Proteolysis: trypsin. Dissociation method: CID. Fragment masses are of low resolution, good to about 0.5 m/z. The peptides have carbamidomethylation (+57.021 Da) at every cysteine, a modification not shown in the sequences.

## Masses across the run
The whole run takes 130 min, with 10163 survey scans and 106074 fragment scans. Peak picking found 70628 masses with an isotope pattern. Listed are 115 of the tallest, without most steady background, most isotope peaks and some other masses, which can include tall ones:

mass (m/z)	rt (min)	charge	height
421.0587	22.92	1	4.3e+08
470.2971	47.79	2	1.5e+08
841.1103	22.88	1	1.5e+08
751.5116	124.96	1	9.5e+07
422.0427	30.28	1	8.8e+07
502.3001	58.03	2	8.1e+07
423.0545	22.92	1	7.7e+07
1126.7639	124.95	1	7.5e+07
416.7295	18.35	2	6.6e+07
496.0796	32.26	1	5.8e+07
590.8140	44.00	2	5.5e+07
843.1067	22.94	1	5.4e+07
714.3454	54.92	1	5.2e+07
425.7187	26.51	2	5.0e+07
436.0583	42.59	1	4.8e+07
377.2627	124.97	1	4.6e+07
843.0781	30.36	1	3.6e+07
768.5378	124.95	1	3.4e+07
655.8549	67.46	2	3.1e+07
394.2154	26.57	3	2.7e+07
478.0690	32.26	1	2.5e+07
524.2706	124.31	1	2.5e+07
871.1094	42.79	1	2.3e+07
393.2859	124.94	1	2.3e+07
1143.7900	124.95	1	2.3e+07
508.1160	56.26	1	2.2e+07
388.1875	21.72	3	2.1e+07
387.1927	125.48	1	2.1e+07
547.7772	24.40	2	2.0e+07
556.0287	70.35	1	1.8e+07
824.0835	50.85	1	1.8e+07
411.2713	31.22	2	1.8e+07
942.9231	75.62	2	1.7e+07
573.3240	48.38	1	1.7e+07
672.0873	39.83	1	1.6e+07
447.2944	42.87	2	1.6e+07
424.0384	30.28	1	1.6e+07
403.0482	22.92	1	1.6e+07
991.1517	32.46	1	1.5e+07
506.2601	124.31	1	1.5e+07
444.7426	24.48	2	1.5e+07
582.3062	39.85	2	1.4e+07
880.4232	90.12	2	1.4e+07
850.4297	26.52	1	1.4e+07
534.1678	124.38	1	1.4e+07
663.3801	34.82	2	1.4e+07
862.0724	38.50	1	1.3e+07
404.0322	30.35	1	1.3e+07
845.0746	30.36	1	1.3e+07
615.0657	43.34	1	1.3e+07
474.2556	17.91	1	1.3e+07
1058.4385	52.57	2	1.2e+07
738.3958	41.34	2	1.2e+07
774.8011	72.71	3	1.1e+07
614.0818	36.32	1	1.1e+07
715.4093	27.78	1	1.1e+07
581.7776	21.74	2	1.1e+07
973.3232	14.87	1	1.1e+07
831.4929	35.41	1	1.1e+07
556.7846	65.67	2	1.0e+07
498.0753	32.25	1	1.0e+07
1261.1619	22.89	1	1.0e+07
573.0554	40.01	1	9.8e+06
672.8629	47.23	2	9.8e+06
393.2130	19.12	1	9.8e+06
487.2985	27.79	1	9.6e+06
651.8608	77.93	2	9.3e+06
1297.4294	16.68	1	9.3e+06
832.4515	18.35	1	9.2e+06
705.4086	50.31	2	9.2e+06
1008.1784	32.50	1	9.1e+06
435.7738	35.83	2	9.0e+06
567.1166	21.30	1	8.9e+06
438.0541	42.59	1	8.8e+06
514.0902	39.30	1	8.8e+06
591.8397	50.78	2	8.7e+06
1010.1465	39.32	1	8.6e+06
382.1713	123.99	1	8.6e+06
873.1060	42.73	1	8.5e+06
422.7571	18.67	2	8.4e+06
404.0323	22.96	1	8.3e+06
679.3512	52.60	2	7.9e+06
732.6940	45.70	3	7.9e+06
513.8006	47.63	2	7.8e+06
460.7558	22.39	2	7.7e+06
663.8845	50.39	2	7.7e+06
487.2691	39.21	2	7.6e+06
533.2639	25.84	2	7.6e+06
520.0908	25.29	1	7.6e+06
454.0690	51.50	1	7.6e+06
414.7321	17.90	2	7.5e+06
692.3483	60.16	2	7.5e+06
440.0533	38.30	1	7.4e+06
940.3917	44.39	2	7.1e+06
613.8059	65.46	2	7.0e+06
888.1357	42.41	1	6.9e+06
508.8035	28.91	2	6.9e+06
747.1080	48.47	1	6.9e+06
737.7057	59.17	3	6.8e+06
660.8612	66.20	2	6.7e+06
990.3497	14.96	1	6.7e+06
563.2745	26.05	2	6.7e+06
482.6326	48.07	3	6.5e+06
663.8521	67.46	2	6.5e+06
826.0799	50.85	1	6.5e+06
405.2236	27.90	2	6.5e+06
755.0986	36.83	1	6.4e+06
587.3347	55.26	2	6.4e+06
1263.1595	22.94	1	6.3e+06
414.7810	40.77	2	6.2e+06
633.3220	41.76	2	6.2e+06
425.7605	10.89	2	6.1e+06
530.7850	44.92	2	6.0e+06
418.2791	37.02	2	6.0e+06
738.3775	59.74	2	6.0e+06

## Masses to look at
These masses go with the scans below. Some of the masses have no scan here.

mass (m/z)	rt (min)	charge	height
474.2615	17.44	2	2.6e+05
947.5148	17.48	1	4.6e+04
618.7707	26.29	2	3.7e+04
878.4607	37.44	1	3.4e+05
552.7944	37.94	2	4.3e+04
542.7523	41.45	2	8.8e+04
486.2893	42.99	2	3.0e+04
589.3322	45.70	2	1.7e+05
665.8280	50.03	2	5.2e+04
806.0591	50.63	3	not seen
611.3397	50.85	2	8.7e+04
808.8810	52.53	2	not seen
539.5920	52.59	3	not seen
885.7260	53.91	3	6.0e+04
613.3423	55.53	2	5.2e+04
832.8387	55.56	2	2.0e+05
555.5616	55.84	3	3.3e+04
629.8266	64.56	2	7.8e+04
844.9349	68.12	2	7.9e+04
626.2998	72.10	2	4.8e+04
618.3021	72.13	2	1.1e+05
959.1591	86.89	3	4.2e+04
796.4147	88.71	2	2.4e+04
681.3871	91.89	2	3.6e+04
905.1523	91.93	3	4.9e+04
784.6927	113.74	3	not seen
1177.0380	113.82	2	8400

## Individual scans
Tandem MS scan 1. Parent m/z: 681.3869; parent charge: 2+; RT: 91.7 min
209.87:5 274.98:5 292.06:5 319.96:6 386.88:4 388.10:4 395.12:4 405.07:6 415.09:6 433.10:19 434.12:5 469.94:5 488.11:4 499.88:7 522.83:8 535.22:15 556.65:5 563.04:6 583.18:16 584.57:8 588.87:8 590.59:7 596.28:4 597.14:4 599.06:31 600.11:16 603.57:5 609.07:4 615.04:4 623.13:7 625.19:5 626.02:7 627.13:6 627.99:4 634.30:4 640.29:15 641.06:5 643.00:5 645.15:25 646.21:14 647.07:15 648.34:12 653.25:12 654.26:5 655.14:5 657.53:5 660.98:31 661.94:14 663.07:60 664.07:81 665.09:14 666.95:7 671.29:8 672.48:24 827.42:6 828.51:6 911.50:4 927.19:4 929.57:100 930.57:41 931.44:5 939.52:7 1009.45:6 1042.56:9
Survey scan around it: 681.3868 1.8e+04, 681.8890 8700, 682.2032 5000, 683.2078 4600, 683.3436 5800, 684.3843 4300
Proposed sequence: N(deam)GFLPALLSLSTK
How sure: uncertain, 50%
Identified fragments:
535.22 → y5
648.34 → y6
929.57 → y9
1042.56 → y10
319.96 → b3
433.10 → b4
827.42 → b8
911.50 → y9-18
415.09 → b4-18
583.18 → b6-18
1009.45 → b10-18
292.06 → a3
405.07 → a4
672.48 → precursor-18^2
434.12 → b4 13C
930.57 → y9 13C

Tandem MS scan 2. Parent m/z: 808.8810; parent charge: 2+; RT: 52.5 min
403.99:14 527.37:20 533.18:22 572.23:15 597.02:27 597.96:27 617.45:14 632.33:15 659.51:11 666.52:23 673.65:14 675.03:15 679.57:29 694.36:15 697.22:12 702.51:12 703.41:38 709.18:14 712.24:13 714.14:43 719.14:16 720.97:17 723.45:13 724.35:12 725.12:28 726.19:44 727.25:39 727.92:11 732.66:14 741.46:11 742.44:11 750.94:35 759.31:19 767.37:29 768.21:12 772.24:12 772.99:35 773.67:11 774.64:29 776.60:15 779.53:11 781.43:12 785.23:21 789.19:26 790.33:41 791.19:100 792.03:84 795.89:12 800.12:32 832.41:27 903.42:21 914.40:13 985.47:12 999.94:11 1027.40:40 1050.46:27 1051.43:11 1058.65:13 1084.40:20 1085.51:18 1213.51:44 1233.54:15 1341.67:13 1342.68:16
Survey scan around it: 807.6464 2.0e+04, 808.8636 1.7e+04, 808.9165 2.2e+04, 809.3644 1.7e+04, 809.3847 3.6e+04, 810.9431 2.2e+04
Proposed sequence: FQQYFAEAVEEQK
How sure: secure, 99%
Identified fragments:
533.18 → y4
632.33 → y5
703.41 → y6
832.41 → y7
903.42 → y8
1050.46 → y9
1213.51 → y10
1341.67 → y11
714.14 → b5
785.23 → b6
914.40 → b7
985.47 → b8
1084.40 → b9
1342.68 → b11
697.22 → b5-17
767.37 → b6-18
800.12 → precursor-18^2
768.21 → b6-18 13C
1051.43 → y9 13C

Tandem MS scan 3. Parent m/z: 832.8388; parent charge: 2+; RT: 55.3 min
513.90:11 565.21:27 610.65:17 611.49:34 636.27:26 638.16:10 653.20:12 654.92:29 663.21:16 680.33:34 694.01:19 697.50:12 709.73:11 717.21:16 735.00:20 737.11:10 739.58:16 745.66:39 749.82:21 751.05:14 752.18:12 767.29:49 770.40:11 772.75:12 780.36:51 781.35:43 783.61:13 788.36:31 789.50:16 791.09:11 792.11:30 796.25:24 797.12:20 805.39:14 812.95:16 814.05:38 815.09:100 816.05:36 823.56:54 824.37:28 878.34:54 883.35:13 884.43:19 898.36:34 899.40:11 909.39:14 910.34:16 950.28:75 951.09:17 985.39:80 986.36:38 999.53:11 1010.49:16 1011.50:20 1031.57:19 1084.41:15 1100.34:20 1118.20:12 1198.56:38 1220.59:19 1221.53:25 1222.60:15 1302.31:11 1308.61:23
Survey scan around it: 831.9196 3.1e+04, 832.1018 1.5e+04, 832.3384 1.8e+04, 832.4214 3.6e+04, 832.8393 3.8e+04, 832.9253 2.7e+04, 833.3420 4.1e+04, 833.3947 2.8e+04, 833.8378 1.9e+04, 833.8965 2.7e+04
Proposed sequence: DMGYNVSMMADSTSR
How sure: secure, 99%
Identified fragments:
565.21 → y5
636.27 → y6
767.29 → y7
898.36 → y8
985.39 → y9
1084.41 → y10
1198.56 → y11
680.33 → b6
1100.34 → b10
663.21 → b6-17
823.56 → precursor-18^2
899.40 → y8 13C
986.36 → y9 13C

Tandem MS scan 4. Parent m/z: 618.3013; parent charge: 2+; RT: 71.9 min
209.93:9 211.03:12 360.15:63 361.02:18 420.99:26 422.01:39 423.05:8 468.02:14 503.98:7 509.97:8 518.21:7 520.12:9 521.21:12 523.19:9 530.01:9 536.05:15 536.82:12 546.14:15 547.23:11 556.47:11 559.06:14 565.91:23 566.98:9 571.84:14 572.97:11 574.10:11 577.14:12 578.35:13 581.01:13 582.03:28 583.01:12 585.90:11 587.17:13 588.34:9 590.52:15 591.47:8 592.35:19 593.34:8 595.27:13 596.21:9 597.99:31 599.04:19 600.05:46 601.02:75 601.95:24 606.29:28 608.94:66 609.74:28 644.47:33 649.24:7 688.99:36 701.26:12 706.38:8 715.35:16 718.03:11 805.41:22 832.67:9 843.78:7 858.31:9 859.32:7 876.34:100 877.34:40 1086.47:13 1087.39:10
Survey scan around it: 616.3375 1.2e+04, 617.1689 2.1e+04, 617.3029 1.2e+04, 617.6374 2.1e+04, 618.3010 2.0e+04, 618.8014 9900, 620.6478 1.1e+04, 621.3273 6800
Proposed sequence: EVEYAGGGIPLM
How sure: secure, 99%
Identified fragments:
360.15 → y3
587.17 → y6
644.47 → y7
715.35 → y8
521.21 → b4
592.35 → b5
649.24 → b6
706.38 → b7
876.34 → b9
1086.47 → b11
211.03 → b2-18
858.31 → b9-18
608.94 → precursor-18^2
361.02 → y3 13C
593.34 → b5 13C
877.34 → b9 13C
1087.39 → b11 13C

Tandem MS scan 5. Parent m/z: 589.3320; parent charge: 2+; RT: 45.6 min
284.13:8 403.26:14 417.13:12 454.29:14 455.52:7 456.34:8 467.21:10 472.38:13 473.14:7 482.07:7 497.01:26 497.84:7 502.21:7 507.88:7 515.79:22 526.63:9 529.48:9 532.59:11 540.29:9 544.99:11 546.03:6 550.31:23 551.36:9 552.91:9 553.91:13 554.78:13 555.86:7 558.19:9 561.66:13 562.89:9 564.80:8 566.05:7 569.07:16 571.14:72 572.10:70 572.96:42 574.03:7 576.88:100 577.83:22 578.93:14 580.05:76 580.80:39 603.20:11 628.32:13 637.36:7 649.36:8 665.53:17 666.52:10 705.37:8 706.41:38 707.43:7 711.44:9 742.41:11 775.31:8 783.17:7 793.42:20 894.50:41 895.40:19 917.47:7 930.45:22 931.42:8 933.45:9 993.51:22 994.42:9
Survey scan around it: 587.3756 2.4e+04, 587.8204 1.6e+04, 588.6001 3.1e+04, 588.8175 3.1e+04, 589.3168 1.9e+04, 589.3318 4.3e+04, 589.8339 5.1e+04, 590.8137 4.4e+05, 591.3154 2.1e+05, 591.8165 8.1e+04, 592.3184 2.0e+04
Proposed sequence: ALVTSGVFAAGGK
How sure: secure, 99%
Identified fragments:
403.26 → y5
550.31 → y6
649.36 → y7
706.41 → y8
793.42 → y9
894.50 → y10
993.51 → y11
553.91 → y12^2
284.13 → b3
472.38 → b5
628.32 → b7
917.47 → b10
454.29 → b5-18
580.05 → precursor-18^2
551.36 → y6 13C
707.43 → y8 13C
895.40 → y10 13C
994.42 → y11 13C

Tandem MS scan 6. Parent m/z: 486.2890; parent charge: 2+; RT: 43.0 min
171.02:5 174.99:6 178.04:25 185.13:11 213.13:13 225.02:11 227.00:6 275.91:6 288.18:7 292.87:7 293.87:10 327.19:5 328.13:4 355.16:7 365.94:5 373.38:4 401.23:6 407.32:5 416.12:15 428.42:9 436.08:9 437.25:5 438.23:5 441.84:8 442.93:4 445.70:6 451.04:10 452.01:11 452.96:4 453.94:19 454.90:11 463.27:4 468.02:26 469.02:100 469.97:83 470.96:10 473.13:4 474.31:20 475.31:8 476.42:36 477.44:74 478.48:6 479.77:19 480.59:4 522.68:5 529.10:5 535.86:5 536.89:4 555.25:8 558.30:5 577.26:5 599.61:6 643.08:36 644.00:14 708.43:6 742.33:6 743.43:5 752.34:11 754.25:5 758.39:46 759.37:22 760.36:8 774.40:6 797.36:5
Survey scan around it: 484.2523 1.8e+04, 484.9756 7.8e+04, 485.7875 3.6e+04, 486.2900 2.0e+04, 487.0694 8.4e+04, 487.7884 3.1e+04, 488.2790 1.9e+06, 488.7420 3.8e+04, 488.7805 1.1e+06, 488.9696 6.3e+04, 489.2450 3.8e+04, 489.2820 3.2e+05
Proposed sequence: VLDNLQLR via the M+1 peak
How sure: uncertain, 50%
Other candidates: VLDNLQIR via the M+1 peak [uncertain, 50%]
I/L variants: identical fragment masses.
Identified fragments, taking the likeliest candidate:
174.99 → y1
288.18 → y2
416.12 → y3
643.08 → y5
758.39 → y6
213.13 → b2
555.25 → b5
185.13 → a2
476.42 → precursor-18^2
644.00 → y5 13C
759.37 → y6 13C

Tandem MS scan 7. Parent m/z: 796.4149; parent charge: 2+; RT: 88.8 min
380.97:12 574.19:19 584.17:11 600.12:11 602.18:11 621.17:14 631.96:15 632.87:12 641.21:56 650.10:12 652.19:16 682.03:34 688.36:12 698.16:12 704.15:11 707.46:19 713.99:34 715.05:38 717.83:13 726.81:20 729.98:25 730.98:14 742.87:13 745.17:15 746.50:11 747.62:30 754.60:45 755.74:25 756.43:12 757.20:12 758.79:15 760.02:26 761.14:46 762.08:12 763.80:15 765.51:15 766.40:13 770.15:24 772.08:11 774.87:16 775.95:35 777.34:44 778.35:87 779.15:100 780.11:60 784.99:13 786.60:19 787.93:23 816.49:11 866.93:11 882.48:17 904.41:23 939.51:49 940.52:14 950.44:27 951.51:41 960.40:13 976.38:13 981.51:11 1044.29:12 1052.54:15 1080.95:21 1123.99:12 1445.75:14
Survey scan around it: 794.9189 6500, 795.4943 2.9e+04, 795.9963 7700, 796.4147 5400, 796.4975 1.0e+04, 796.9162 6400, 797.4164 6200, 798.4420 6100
Proposed sequence: DLYFLGQLPYFSK via the M+1 peak
How sure: secure, 99%
Identified fragments:
380.97 → y3
641.21 → y5
754.60 → y6
882.48 → y7
939.51 → y8
1052.54 → y9
682.03 → y11^2
652.19 → b5
950.44 → b8
755.74 → y6 13C
940.52 → y8 13C

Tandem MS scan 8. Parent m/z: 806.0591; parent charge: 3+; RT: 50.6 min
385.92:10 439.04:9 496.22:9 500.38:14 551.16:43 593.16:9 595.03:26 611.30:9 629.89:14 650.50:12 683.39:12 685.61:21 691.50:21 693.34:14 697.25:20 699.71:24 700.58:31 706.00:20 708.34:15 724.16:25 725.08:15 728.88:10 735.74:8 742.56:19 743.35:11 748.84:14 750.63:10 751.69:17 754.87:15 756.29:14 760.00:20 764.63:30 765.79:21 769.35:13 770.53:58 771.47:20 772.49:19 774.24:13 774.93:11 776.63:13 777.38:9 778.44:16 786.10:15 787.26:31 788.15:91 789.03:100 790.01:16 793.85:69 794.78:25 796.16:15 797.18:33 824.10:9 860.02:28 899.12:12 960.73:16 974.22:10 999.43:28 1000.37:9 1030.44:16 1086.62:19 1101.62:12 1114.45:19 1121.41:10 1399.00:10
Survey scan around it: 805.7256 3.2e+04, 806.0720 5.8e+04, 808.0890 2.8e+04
Proposed sequence: LLLEDGTGTTTNTVTNSNSSAYR via the M+1 peak
How sure: uncertain, 55%
Identified fragments:
496.22 → y4
697.25 → y6
999.43 → y9
500.38 → y9^2
974.22 → y19^2
742.56 → b7
860.02 → b17^2
960.73 → b19^2
1121.41 → b22^2
650.50 → b13-18^2
1000.37 → y9 13C

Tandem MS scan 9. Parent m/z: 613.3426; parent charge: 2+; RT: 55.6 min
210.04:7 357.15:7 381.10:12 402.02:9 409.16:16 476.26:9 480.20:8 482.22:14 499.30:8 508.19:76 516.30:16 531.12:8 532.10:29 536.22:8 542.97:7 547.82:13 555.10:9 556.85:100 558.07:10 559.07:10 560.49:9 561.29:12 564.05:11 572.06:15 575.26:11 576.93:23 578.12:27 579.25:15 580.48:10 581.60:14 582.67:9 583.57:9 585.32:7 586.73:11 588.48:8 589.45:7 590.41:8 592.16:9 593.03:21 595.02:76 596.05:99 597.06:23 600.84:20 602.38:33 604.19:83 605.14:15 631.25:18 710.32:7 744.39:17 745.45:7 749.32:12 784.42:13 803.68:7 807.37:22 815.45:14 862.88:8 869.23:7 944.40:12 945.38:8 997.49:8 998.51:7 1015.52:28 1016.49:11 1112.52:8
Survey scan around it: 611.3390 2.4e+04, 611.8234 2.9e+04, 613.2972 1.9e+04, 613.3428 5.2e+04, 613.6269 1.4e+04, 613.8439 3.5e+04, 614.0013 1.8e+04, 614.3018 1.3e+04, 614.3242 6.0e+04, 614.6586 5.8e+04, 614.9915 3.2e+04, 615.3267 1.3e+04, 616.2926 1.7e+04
Proposed sequence: IPAEALDVIER
How sure: secure, 99%
Identified fragments:
516.30 → y4
631.25 → y5
744.39 → y6
815.45 → y7
944.40 → y8
1015.52 → y9
508.19 → y9^2
1112.52 → y10
556.85 → y10^2
482.22 → b5
710.32 → b7
499.30 → y4-17
997.49 → y9-18
604.19 → precursor-18^2
745.45 → y6 13C
945.38 → y8 13C
1016.49 → y9 13C

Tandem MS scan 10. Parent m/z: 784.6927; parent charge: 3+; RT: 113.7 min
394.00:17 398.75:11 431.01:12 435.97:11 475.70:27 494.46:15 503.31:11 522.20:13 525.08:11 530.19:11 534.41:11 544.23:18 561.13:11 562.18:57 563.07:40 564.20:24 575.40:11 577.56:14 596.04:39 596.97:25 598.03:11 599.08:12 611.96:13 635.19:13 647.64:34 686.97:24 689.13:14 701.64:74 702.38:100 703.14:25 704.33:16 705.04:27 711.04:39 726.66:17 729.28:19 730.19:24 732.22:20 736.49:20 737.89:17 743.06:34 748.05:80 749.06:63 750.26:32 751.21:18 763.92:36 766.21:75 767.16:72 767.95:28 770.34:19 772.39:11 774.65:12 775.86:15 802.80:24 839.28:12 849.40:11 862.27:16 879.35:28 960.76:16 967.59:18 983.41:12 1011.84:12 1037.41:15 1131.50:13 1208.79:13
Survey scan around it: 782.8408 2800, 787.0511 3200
Proposed sequence: DYADLTAYFAEAAAGFLNDADK
How sure: probable, 90%
Identified fragments:
562.18 → y5
879.35 → y8
475.70 → y9^2
1131.50 → b10
701.64 → b13^2
766.21 → b15^2
839.28 → b16^2
544.23 → y5-18
732.22 → b7-18

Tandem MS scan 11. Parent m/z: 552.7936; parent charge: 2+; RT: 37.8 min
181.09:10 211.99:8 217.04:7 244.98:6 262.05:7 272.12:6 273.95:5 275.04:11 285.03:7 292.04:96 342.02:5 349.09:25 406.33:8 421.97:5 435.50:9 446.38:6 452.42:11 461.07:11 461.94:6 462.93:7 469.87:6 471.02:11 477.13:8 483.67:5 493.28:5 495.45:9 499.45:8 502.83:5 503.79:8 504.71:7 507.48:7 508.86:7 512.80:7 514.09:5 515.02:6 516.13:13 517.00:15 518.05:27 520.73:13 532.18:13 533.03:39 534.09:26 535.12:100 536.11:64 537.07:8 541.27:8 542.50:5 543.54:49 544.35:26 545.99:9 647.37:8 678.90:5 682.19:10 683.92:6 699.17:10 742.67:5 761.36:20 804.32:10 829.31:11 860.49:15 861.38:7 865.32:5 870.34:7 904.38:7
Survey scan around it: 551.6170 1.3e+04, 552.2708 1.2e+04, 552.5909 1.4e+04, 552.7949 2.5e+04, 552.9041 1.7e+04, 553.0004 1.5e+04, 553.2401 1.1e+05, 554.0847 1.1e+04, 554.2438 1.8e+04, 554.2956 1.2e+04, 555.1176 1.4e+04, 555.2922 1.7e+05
Proposed sequence: MLVNGLAGSSR
How sure: secure, 98%
Identified fragments:
262.05 → y2
349.09 → y3
406.33 → y4
477.13 → y5
647.37 → y7
761.36 → y8
860.49 → y9
515.02 → b5
699.17 → b7
682.19 → b7-17
217.04 → a2
543.54 → precursor-18^2
861.38 → y9 13C

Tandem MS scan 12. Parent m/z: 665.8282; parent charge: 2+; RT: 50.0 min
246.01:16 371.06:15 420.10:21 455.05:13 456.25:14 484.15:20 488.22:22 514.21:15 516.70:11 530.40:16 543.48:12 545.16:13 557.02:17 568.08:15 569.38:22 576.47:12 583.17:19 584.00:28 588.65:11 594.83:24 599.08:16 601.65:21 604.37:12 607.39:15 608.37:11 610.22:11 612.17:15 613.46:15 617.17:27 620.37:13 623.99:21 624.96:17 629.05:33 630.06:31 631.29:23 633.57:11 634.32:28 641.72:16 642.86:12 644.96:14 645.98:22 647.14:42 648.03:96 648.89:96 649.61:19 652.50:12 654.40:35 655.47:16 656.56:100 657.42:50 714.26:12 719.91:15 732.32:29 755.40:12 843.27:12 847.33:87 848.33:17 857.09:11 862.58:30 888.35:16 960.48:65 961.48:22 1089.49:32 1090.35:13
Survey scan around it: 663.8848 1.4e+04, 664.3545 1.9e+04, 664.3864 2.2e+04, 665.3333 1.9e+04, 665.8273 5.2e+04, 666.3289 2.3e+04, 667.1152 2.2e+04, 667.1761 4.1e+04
Proposed sequence: AGIEIDDEELAR
How sure: secure, 99%
Identified fragments:
246.01 → y2
488.22 → y4
617.17 → y5
732.32 → y6
847.33 → y7
960.48 → y8
1089.49 → y9
371.06 → b4
484.15 → b5
714.26 → b7
843.27 → b8
456.25 → a5
656.56 → precursor-18^2
848.33 → y7 13C
961.48 → y8 13C
1090.35 → y9 13C

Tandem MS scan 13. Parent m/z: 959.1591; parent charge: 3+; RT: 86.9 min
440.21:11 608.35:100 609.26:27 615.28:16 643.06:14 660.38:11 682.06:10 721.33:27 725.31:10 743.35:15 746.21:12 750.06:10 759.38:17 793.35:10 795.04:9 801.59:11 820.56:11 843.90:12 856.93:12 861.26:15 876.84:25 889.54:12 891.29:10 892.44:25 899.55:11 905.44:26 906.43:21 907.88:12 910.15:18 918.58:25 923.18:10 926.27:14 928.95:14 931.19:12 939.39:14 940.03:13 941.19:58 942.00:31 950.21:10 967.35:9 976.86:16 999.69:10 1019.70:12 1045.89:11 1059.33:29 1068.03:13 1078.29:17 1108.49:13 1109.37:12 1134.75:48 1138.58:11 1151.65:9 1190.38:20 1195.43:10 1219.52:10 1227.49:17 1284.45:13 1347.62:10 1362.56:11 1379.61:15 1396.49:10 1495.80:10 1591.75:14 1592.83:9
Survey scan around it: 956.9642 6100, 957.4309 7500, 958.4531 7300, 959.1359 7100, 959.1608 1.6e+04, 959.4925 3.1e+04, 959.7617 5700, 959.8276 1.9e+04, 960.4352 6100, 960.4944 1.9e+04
Proposed sequence: LVNAVYVFGDSLVDVGNNDYLPAPAPR
How sure: probable, 90%
Identified fragments:
440.21 → y4
608.35 → y6
721.33 → y7
1227.49 → y11
1284.45 → y12
750.06 → y14^2
899.55 → y17^2
1108.49 → y21^2
660.38 → b6
759.38 → b7
1591.75 → b15
939.39 → b18^2
1134.75 → b21^2
609.26 → y6 13C
1592.83 → b15 13C

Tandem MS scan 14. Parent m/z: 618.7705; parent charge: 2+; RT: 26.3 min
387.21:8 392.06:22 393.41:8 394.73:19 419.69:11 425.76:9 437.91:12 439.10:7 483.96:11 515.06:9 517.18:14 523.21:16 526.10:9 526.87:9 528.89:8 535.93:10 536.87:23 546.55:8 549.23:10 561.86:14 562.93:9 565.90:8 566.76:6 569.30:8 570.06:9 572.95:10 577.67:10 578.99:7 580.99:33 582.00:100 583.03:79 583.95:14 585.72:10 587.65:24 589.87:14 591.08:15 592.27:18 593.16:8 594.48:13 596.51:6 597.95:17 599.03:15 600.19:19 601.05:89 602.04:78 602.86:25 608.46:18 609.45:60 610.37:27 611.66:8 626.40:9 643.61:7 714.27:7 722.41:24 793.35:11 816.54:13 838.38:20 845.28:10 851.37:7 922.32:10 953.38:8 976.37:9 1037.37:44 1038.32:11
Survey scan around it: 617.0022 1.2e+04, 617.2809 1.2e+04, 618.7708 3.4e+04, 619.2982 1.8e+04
Proposed sequence: AQDAEQAMMNK
How sure: secure, 99%
Identified fragments:
392.06 → y3
523.21 → y4
722.41 → y6
851.37 → y7
922.32 → y8
1037.37 → y9
515.06 → b5
714.27 → b7
845.28 → b8
976.37 → b9
609.45 → precursor-18^2
1038.32 → y9 13C

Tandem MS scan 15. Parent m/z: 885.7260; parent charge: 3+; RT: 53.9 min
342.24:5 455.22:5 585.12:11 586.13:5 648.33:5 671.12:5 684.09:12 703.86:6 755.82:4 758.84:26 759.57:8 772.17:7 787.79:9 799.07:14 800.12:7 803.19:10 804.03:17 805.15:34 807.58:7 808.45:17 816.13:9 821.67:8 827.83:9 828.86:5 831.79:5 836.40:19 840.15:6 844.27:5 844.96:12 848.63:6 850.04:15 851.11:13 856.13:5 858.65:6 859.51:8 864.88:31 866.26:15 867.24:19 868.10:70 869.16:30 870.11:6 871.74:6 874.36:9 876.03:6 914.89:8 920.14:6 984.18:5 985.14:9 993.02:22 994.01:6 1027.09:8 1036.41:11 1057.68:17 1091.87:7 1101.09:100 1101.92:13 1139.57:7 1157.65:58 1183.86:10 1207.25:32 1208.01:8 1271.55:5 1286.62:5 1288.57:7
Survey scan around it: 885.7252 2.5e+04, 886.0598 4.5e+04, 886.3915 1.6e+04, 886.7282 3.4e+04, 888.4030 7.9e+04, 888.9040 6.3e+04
Proposed sequence: LEVLSEQQLVDCDHECDPSEPR
How sure: secure, 99%
Identified fragments:
585.12 → y5
758.84 → y12^2
808.45 → y13^2
864.88 → y14^2
993.02 → y16^2
1057.68 → y17^2
1101.09 → y18^2
1157.65 → y19^2
772.17 → y19^3
1207.25 → y20^2
805.15 → y20^3
1271.55 → y21^2
342.24 → b3
455.22 → b4
1139.57 → b10
1036.41 → b17^2
1027.09 → b17-18^2
586.13 → y5 13C

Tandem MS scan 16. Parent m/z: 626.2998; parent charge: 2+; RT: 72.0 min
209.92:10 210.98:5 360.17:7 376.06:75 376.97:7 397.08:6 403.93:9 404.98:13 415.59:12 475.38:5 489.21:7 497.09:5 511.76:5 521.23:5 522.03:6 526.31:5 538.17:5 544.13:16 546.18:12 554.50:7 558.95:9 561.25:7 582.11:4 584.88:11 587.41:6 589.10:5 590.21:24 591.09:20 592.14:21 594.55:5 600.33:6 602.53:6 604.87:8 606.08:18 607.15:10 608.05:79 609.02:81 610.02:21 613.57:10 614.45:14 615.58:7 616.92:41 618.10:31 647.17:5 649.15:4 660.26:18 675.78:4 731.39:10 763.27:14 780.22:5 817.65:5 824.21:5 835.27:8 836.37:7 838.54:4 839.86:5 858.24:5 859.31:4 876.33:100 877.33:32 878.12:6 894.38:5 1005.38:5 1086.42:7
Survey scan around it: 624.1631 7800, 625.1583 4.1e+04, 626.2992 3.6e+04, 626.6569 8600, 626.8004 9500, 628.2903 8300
Compared with scan 4, this peptide measures about 16.00 Da heavier. Shared peaks include that scan's b4, b5, b6, b9 and b11. Shifted by that mass: scan 4's y3 to 376.06, y7 to 660.26, y8 to 731.39.
Proposed sequence: EVEYAGGGIPLM(ox)
How sure: secure, 99%
Identified fragments:
376.06 → y3
489.21 → y4
546.18 → y5
660.26 → y7
731.39 → y8
894.38 → y9
521.23 → b4
592.14 → b5
649.15 → b6
763.27 → b8
876.33 → b9
1086.42 → b11
1005.38 → y10-18
858.24 → b9-18
616.92 → precursor-18^2
376.97 → y3 13C
877.33 → b9 13C

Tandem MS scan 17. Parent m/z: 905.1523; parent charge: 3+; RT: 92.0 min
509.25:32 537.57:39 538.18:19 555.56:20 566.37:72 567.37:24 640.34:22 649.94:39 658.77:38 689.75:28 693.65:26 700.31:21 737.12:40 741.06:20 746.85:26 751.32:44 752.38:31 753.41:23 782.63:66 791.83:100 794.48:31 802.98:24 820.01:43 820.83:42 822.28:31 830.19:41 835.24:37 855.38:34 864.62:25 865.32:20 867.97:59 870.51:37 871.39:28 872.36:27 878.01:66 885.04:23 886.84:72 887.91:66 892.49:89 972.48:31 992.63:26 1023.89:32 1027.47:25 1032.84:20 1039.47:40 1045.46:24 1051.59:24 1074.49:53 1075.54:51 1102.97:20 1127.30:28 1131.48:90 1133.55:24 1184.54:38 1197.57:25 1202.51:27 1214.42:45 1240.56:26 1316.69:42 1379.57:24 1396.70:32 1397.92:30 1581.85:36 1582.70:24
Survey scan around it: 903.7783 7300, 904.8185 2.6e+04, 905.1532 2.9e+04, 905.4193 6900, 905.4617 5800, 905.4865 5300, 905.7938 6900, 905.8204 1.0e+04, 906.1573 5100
Proposed sequence: TAIGVLGDLADTLGVNAGPLINQSTSSK via the M+1 peak
How sure: probable, 90%
Identified fragments:
509.25 → y5
751.32 → y7
864.62 → y8
1074.49 → y10
1131.48 → y11
566.37 → y11^2
1202.51 → y12
1316.69 → y13
737.12 → y15^2
1214.42 → y25^2
1240.56 → b13
1396.70 → b15
1581.85 → b17
791.83 → b17^2
820.01 → b18^2
1102.97 → b23^2
640.34 → b14-18^2
689.75 → b15-18^2
746.85 → b16-18^2
1127.30 → y23-18^2 or b12
1582.70 → b17 13C

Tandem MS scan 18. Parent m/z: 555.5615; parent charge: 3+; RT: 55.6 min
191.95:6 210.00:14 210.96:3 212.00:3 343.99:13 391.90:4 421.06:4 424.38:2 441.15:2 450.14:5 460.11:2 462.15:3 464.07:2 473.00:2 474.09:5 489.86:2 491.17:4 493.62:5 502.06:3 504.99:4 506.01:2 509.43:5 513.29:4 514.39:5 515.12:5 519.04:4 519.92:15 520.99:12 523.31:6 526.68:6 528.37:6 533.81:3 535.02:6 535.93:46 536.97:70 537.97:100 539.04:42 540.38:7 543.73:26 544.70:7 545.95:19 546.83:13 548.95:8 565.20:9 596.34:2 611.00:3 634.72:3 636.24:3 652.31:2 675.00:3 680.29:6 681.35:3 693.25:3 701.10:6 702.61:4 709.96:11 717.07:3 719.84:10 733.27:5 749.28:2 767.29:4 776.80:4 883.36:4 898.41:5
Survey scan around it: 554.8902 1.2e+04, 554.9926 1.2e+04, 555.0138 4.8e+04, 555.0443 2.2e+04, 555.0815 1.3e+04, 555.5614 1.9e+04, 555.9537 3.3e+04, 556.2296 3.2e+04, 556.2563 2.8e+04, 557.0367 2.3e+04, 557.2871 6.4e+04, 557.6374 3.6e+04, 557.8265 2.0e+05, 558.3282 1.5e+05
The same neutral mass as scan 3, in a different charge state and at about the same time. The peaks in common include scan 3's b6, y5 and y6.
Proposed sequence: DMGYNVSMMADSTSR
How sure: probable, 90%
Identified fragments:
565.20 → y5
636.24 → y6
709.96 → y13^2
680.29 → b6

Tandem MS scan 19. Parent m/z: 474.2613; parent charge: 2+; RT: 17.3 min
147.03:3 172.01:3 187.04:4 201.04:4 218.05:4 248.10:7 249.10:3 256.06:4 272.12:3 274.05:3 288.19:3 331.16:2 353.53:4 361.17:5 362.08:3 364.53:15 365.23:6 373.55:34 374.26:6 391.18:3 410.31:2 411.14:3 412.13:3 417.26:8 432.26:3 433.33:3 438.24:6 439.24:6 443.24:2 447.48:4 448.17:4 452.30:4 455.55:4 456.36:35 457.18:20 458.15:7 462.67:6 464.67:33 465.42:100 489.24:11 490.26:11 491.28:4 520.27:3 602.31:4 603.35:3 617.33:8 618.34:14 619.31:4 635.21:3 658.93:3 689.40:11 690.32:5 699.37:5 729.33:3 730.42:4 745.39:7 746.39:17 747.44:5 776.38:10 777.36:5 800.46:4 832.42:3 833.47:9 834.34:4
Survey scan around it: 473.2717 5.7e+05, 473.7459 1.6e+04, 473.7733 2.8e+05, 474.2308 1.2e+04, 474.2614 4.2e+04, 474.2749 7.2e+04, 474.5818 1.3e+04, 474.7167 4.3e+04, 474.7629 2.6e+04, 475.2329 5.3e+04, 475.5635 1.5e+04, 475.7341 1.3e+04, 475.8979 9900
Proposed sequence: NGSSTVAIAK
How sure: secure, 99%
Identified fragments:
147.03 → y1
218.05 → y2
331.16 → y3
602.31 → y6
689.40 → y7
776.38 → y8
833.47 → y9
417.26 → y9^2
172.01 → b2
617.33 → b7
730.42 → b8
465.42 → precursor-18^2
690.32 → y7 13C
777.36 → y8 13C
834.34 → y9 13C

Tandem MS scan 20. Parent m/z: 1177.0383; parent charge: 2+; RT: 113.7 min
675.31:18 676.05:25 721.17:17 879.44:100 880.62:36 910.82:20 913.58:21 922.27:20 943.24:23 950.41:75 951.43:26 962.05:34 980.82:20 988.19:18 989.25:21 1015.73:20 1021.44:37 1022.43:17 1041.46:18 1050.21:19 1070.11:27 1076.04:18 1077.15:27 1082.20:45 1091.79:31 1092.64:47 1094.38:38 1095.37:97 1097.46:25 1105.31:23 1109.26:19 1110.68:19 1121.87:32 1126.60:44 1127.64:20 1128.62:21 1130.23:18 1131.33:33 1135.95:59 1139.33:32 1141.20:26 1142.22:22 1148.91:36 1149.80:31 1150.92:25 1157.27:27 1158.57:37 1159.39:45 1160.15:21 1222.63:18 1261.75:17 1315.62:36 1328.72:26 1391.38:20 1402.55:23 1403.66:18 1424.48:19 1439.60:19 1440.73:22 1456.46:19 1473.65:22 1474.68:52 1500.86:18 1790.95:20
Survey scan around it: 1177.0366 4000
Proposed sequence: DYADLTAYFAEAAAGFLNDADK via the M+1 peak
How sure: probable, 90%
Identified fragments:
675.31 → y6
879.44 → y8
950.41 → y9
1021.44 → y10
1092.64 → y11
1439.60 → y14
913.58 → b8
1131.33 → b10
1402.55 → b13
1473.65 → b14
1790.95 → b17
880.62 → y8 13C
951.43 → y9 13C
1022.43 → y10 13C
1403.66 → b13 13C

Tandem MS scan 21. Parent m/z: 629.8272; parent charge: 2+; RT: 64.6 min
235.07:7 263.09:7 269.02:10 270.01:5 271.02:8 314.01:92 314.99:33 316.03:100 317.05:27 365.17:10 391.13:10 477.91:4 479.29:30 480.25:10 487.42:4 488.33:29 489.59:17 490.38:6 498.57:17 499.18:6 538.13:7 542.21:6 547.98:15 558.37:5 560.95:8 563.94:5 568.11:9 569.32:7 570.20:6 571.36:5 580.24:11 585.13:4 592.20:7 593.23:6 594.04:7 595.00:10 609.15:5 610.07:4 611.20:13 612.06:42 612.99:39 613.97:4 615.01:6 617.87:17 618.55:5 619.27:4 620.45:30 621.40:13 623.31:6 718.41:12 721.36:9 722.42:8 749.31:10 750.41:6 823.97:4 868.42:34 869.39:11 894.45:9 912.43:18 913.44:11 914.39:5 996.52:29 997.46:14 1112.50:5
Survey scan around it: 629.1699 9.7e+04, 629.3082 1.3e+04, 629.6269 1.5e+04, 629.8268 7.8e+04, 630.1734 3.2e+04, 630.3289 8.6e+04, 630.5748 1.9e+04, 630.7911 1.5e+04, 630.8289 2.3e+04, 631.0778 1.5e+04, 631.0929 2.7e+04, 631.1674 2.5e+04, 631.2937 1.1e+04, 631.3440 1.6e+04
Proposed sequence: VYQFENLFAK
How sure: secure, 99%
Identified fragments:
365.17 → y3
592.20 → y5
721.36 → y6
868.42 → y7
996.52 → y8
580.24 → y9^2
263.09 → b2
391.13 → b3
538.13 → b4
894.45 → b7
1112.50 → b9
235.07 → a2
869.39 → y7 13C
997.46 → y8 13C

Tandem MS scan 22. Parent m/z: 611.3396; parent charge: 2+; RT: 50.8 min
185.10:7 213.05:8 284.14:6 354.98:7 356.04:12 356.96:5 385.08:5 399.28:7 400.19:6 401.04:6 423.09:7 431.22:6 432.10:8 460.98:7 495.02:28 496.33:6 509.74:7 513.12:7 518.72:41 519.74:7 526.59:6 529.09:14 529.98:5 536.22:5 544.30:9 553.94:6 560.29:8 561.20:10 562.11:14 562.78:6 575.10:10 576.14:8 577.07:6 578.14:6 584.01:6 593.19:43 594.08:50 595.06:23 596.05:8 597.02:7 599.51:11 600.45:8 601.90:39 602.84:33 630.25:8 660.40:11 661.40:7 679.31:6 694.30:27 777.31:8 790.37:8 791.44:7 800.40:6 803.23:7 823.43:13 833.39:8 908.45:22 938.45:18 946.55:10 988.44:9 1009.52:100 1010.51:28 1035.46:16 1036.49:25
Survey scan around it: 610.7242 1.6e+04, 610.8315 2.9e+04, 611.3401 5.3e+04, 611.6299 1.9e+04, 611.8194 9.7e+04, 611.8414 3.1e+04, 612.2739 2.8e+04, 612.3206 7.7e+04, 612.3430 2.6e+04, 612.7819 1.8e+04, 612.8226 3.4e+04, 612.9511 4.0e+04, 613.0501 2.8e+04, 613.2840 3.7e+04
Proposed sequence: LVADYVEVVSK
How sure: secure, 99%
Identified fragments:
561.20 → y5
660.40 → y6
823.43 → y7
938.45 → y8
1009.52 → y9
213.05 → b2
284.14 → b3
399.28 → b4
562.11 → b5
790.37 → b7
988.44 → b9
185.10 → a2
544.30 → y5-17 or b5-18
601.90 → precursor-18^2
1010.51 → y9 13C

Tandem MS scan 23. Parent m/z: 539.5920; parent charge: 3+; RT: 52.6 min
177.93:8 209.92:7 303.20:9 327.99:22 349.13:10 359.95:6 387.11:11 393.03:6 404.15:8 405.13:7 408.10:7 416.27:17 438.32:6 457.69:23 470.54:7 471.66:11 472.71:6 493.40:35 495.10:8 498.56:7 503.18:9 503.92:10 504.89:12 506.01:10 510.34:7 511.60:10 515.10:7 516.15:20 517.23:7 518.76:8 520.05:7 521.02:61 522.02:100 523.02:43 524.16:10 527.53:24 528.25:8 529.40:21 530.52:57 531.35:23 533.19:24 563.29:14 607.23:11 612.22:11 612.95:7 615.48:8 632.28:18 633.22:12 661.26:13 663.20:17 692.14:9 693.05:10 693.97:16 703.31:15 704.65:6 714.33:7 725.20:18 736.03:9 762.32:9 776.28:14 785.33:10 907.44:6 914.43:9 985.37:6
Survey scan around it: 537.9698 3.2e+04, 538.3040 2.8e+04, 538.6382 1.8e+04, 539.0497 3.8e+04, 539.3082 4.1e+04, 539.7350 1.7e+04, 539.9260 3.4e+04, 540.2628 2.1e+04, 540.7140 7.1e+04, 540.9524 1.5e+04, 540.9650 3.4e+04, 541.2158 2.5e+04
Same neutral mass as scan 2, in a different charge state and at about the same time. Recurring here: scan 2's b5, b6, b7, b8, y4, y5 and y6.
Proposed sequence: FQQYFAEAVEEQK
How sure: secure, 99%
Identified fragments:
533.19 → y4
632.28 → y5
703.31 → y6
714.33 → b5
785.33 → b6
914.43 → b7
457.69 → b7^2
985.37 → b8
493.40 → b8^2
736.03 → b12^2
516.15 → y4-17
387.11 → b3-17 or y3-17
607.23 → y10^2 or b10^2
517.23 → y4-17 13C

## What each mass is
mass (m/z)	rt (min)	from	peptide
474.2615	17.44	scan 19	NGSSTVAIAK
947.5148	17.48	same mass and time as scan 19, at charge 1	NGSSTVAIAK
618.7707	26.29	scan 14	AQDAEQAMMNK
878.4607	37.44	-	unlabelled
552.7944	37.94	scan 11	MLVNGLAGSSR
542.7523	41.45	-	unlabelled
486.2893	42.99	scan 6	VLDNLQLR via the M+1 peak (I or L uncertain)
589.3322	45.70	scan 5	ALVTSGVFAAGGK
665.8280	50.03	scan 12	AGIEIDDEELAR
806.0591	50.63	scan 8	LLLEDGTGTTTNTVTNSNSSAYR via the M+1 peak (uncertain)
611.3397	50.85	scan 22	LVADYVEVVSK
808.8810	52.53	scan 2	FQQYFAEAVEEQK
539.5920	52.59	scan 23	FQQYFAEAVEEQK
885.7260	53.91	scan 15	LEVLSEQQLVDCDHECDPSEPR
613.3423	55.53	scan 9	IPAEALDVIER
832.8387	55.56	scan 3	DMGYNVSMMADSTSR
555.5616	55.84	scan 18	DMGYNVSMMADSTSR
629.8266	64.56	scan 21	VYQFENLFAK
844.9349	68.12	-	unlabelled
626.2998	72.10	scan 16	EVEYAGGGIPLM(ox)
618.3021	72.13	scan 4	EVEYAGGGIPLM
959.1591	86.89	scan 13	LVNAVYVFGDSLVDVGNNDYLPAPAPR
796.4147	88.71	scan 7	DLYFLGQLPYFSK via the M+1 peak
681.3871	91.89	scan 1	N(deam)GFLPALLSLSTK (uncertain)
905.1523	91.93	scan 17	TAIGVLGDLADTLGVNAGPLINQSTSSK via the M+1 peak
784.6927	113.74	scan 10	DYADLTAYFAEAAAGFLNDADK
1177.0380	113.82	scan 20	DYADLTAYFAEAAAGFLNDADK via the M+1 peak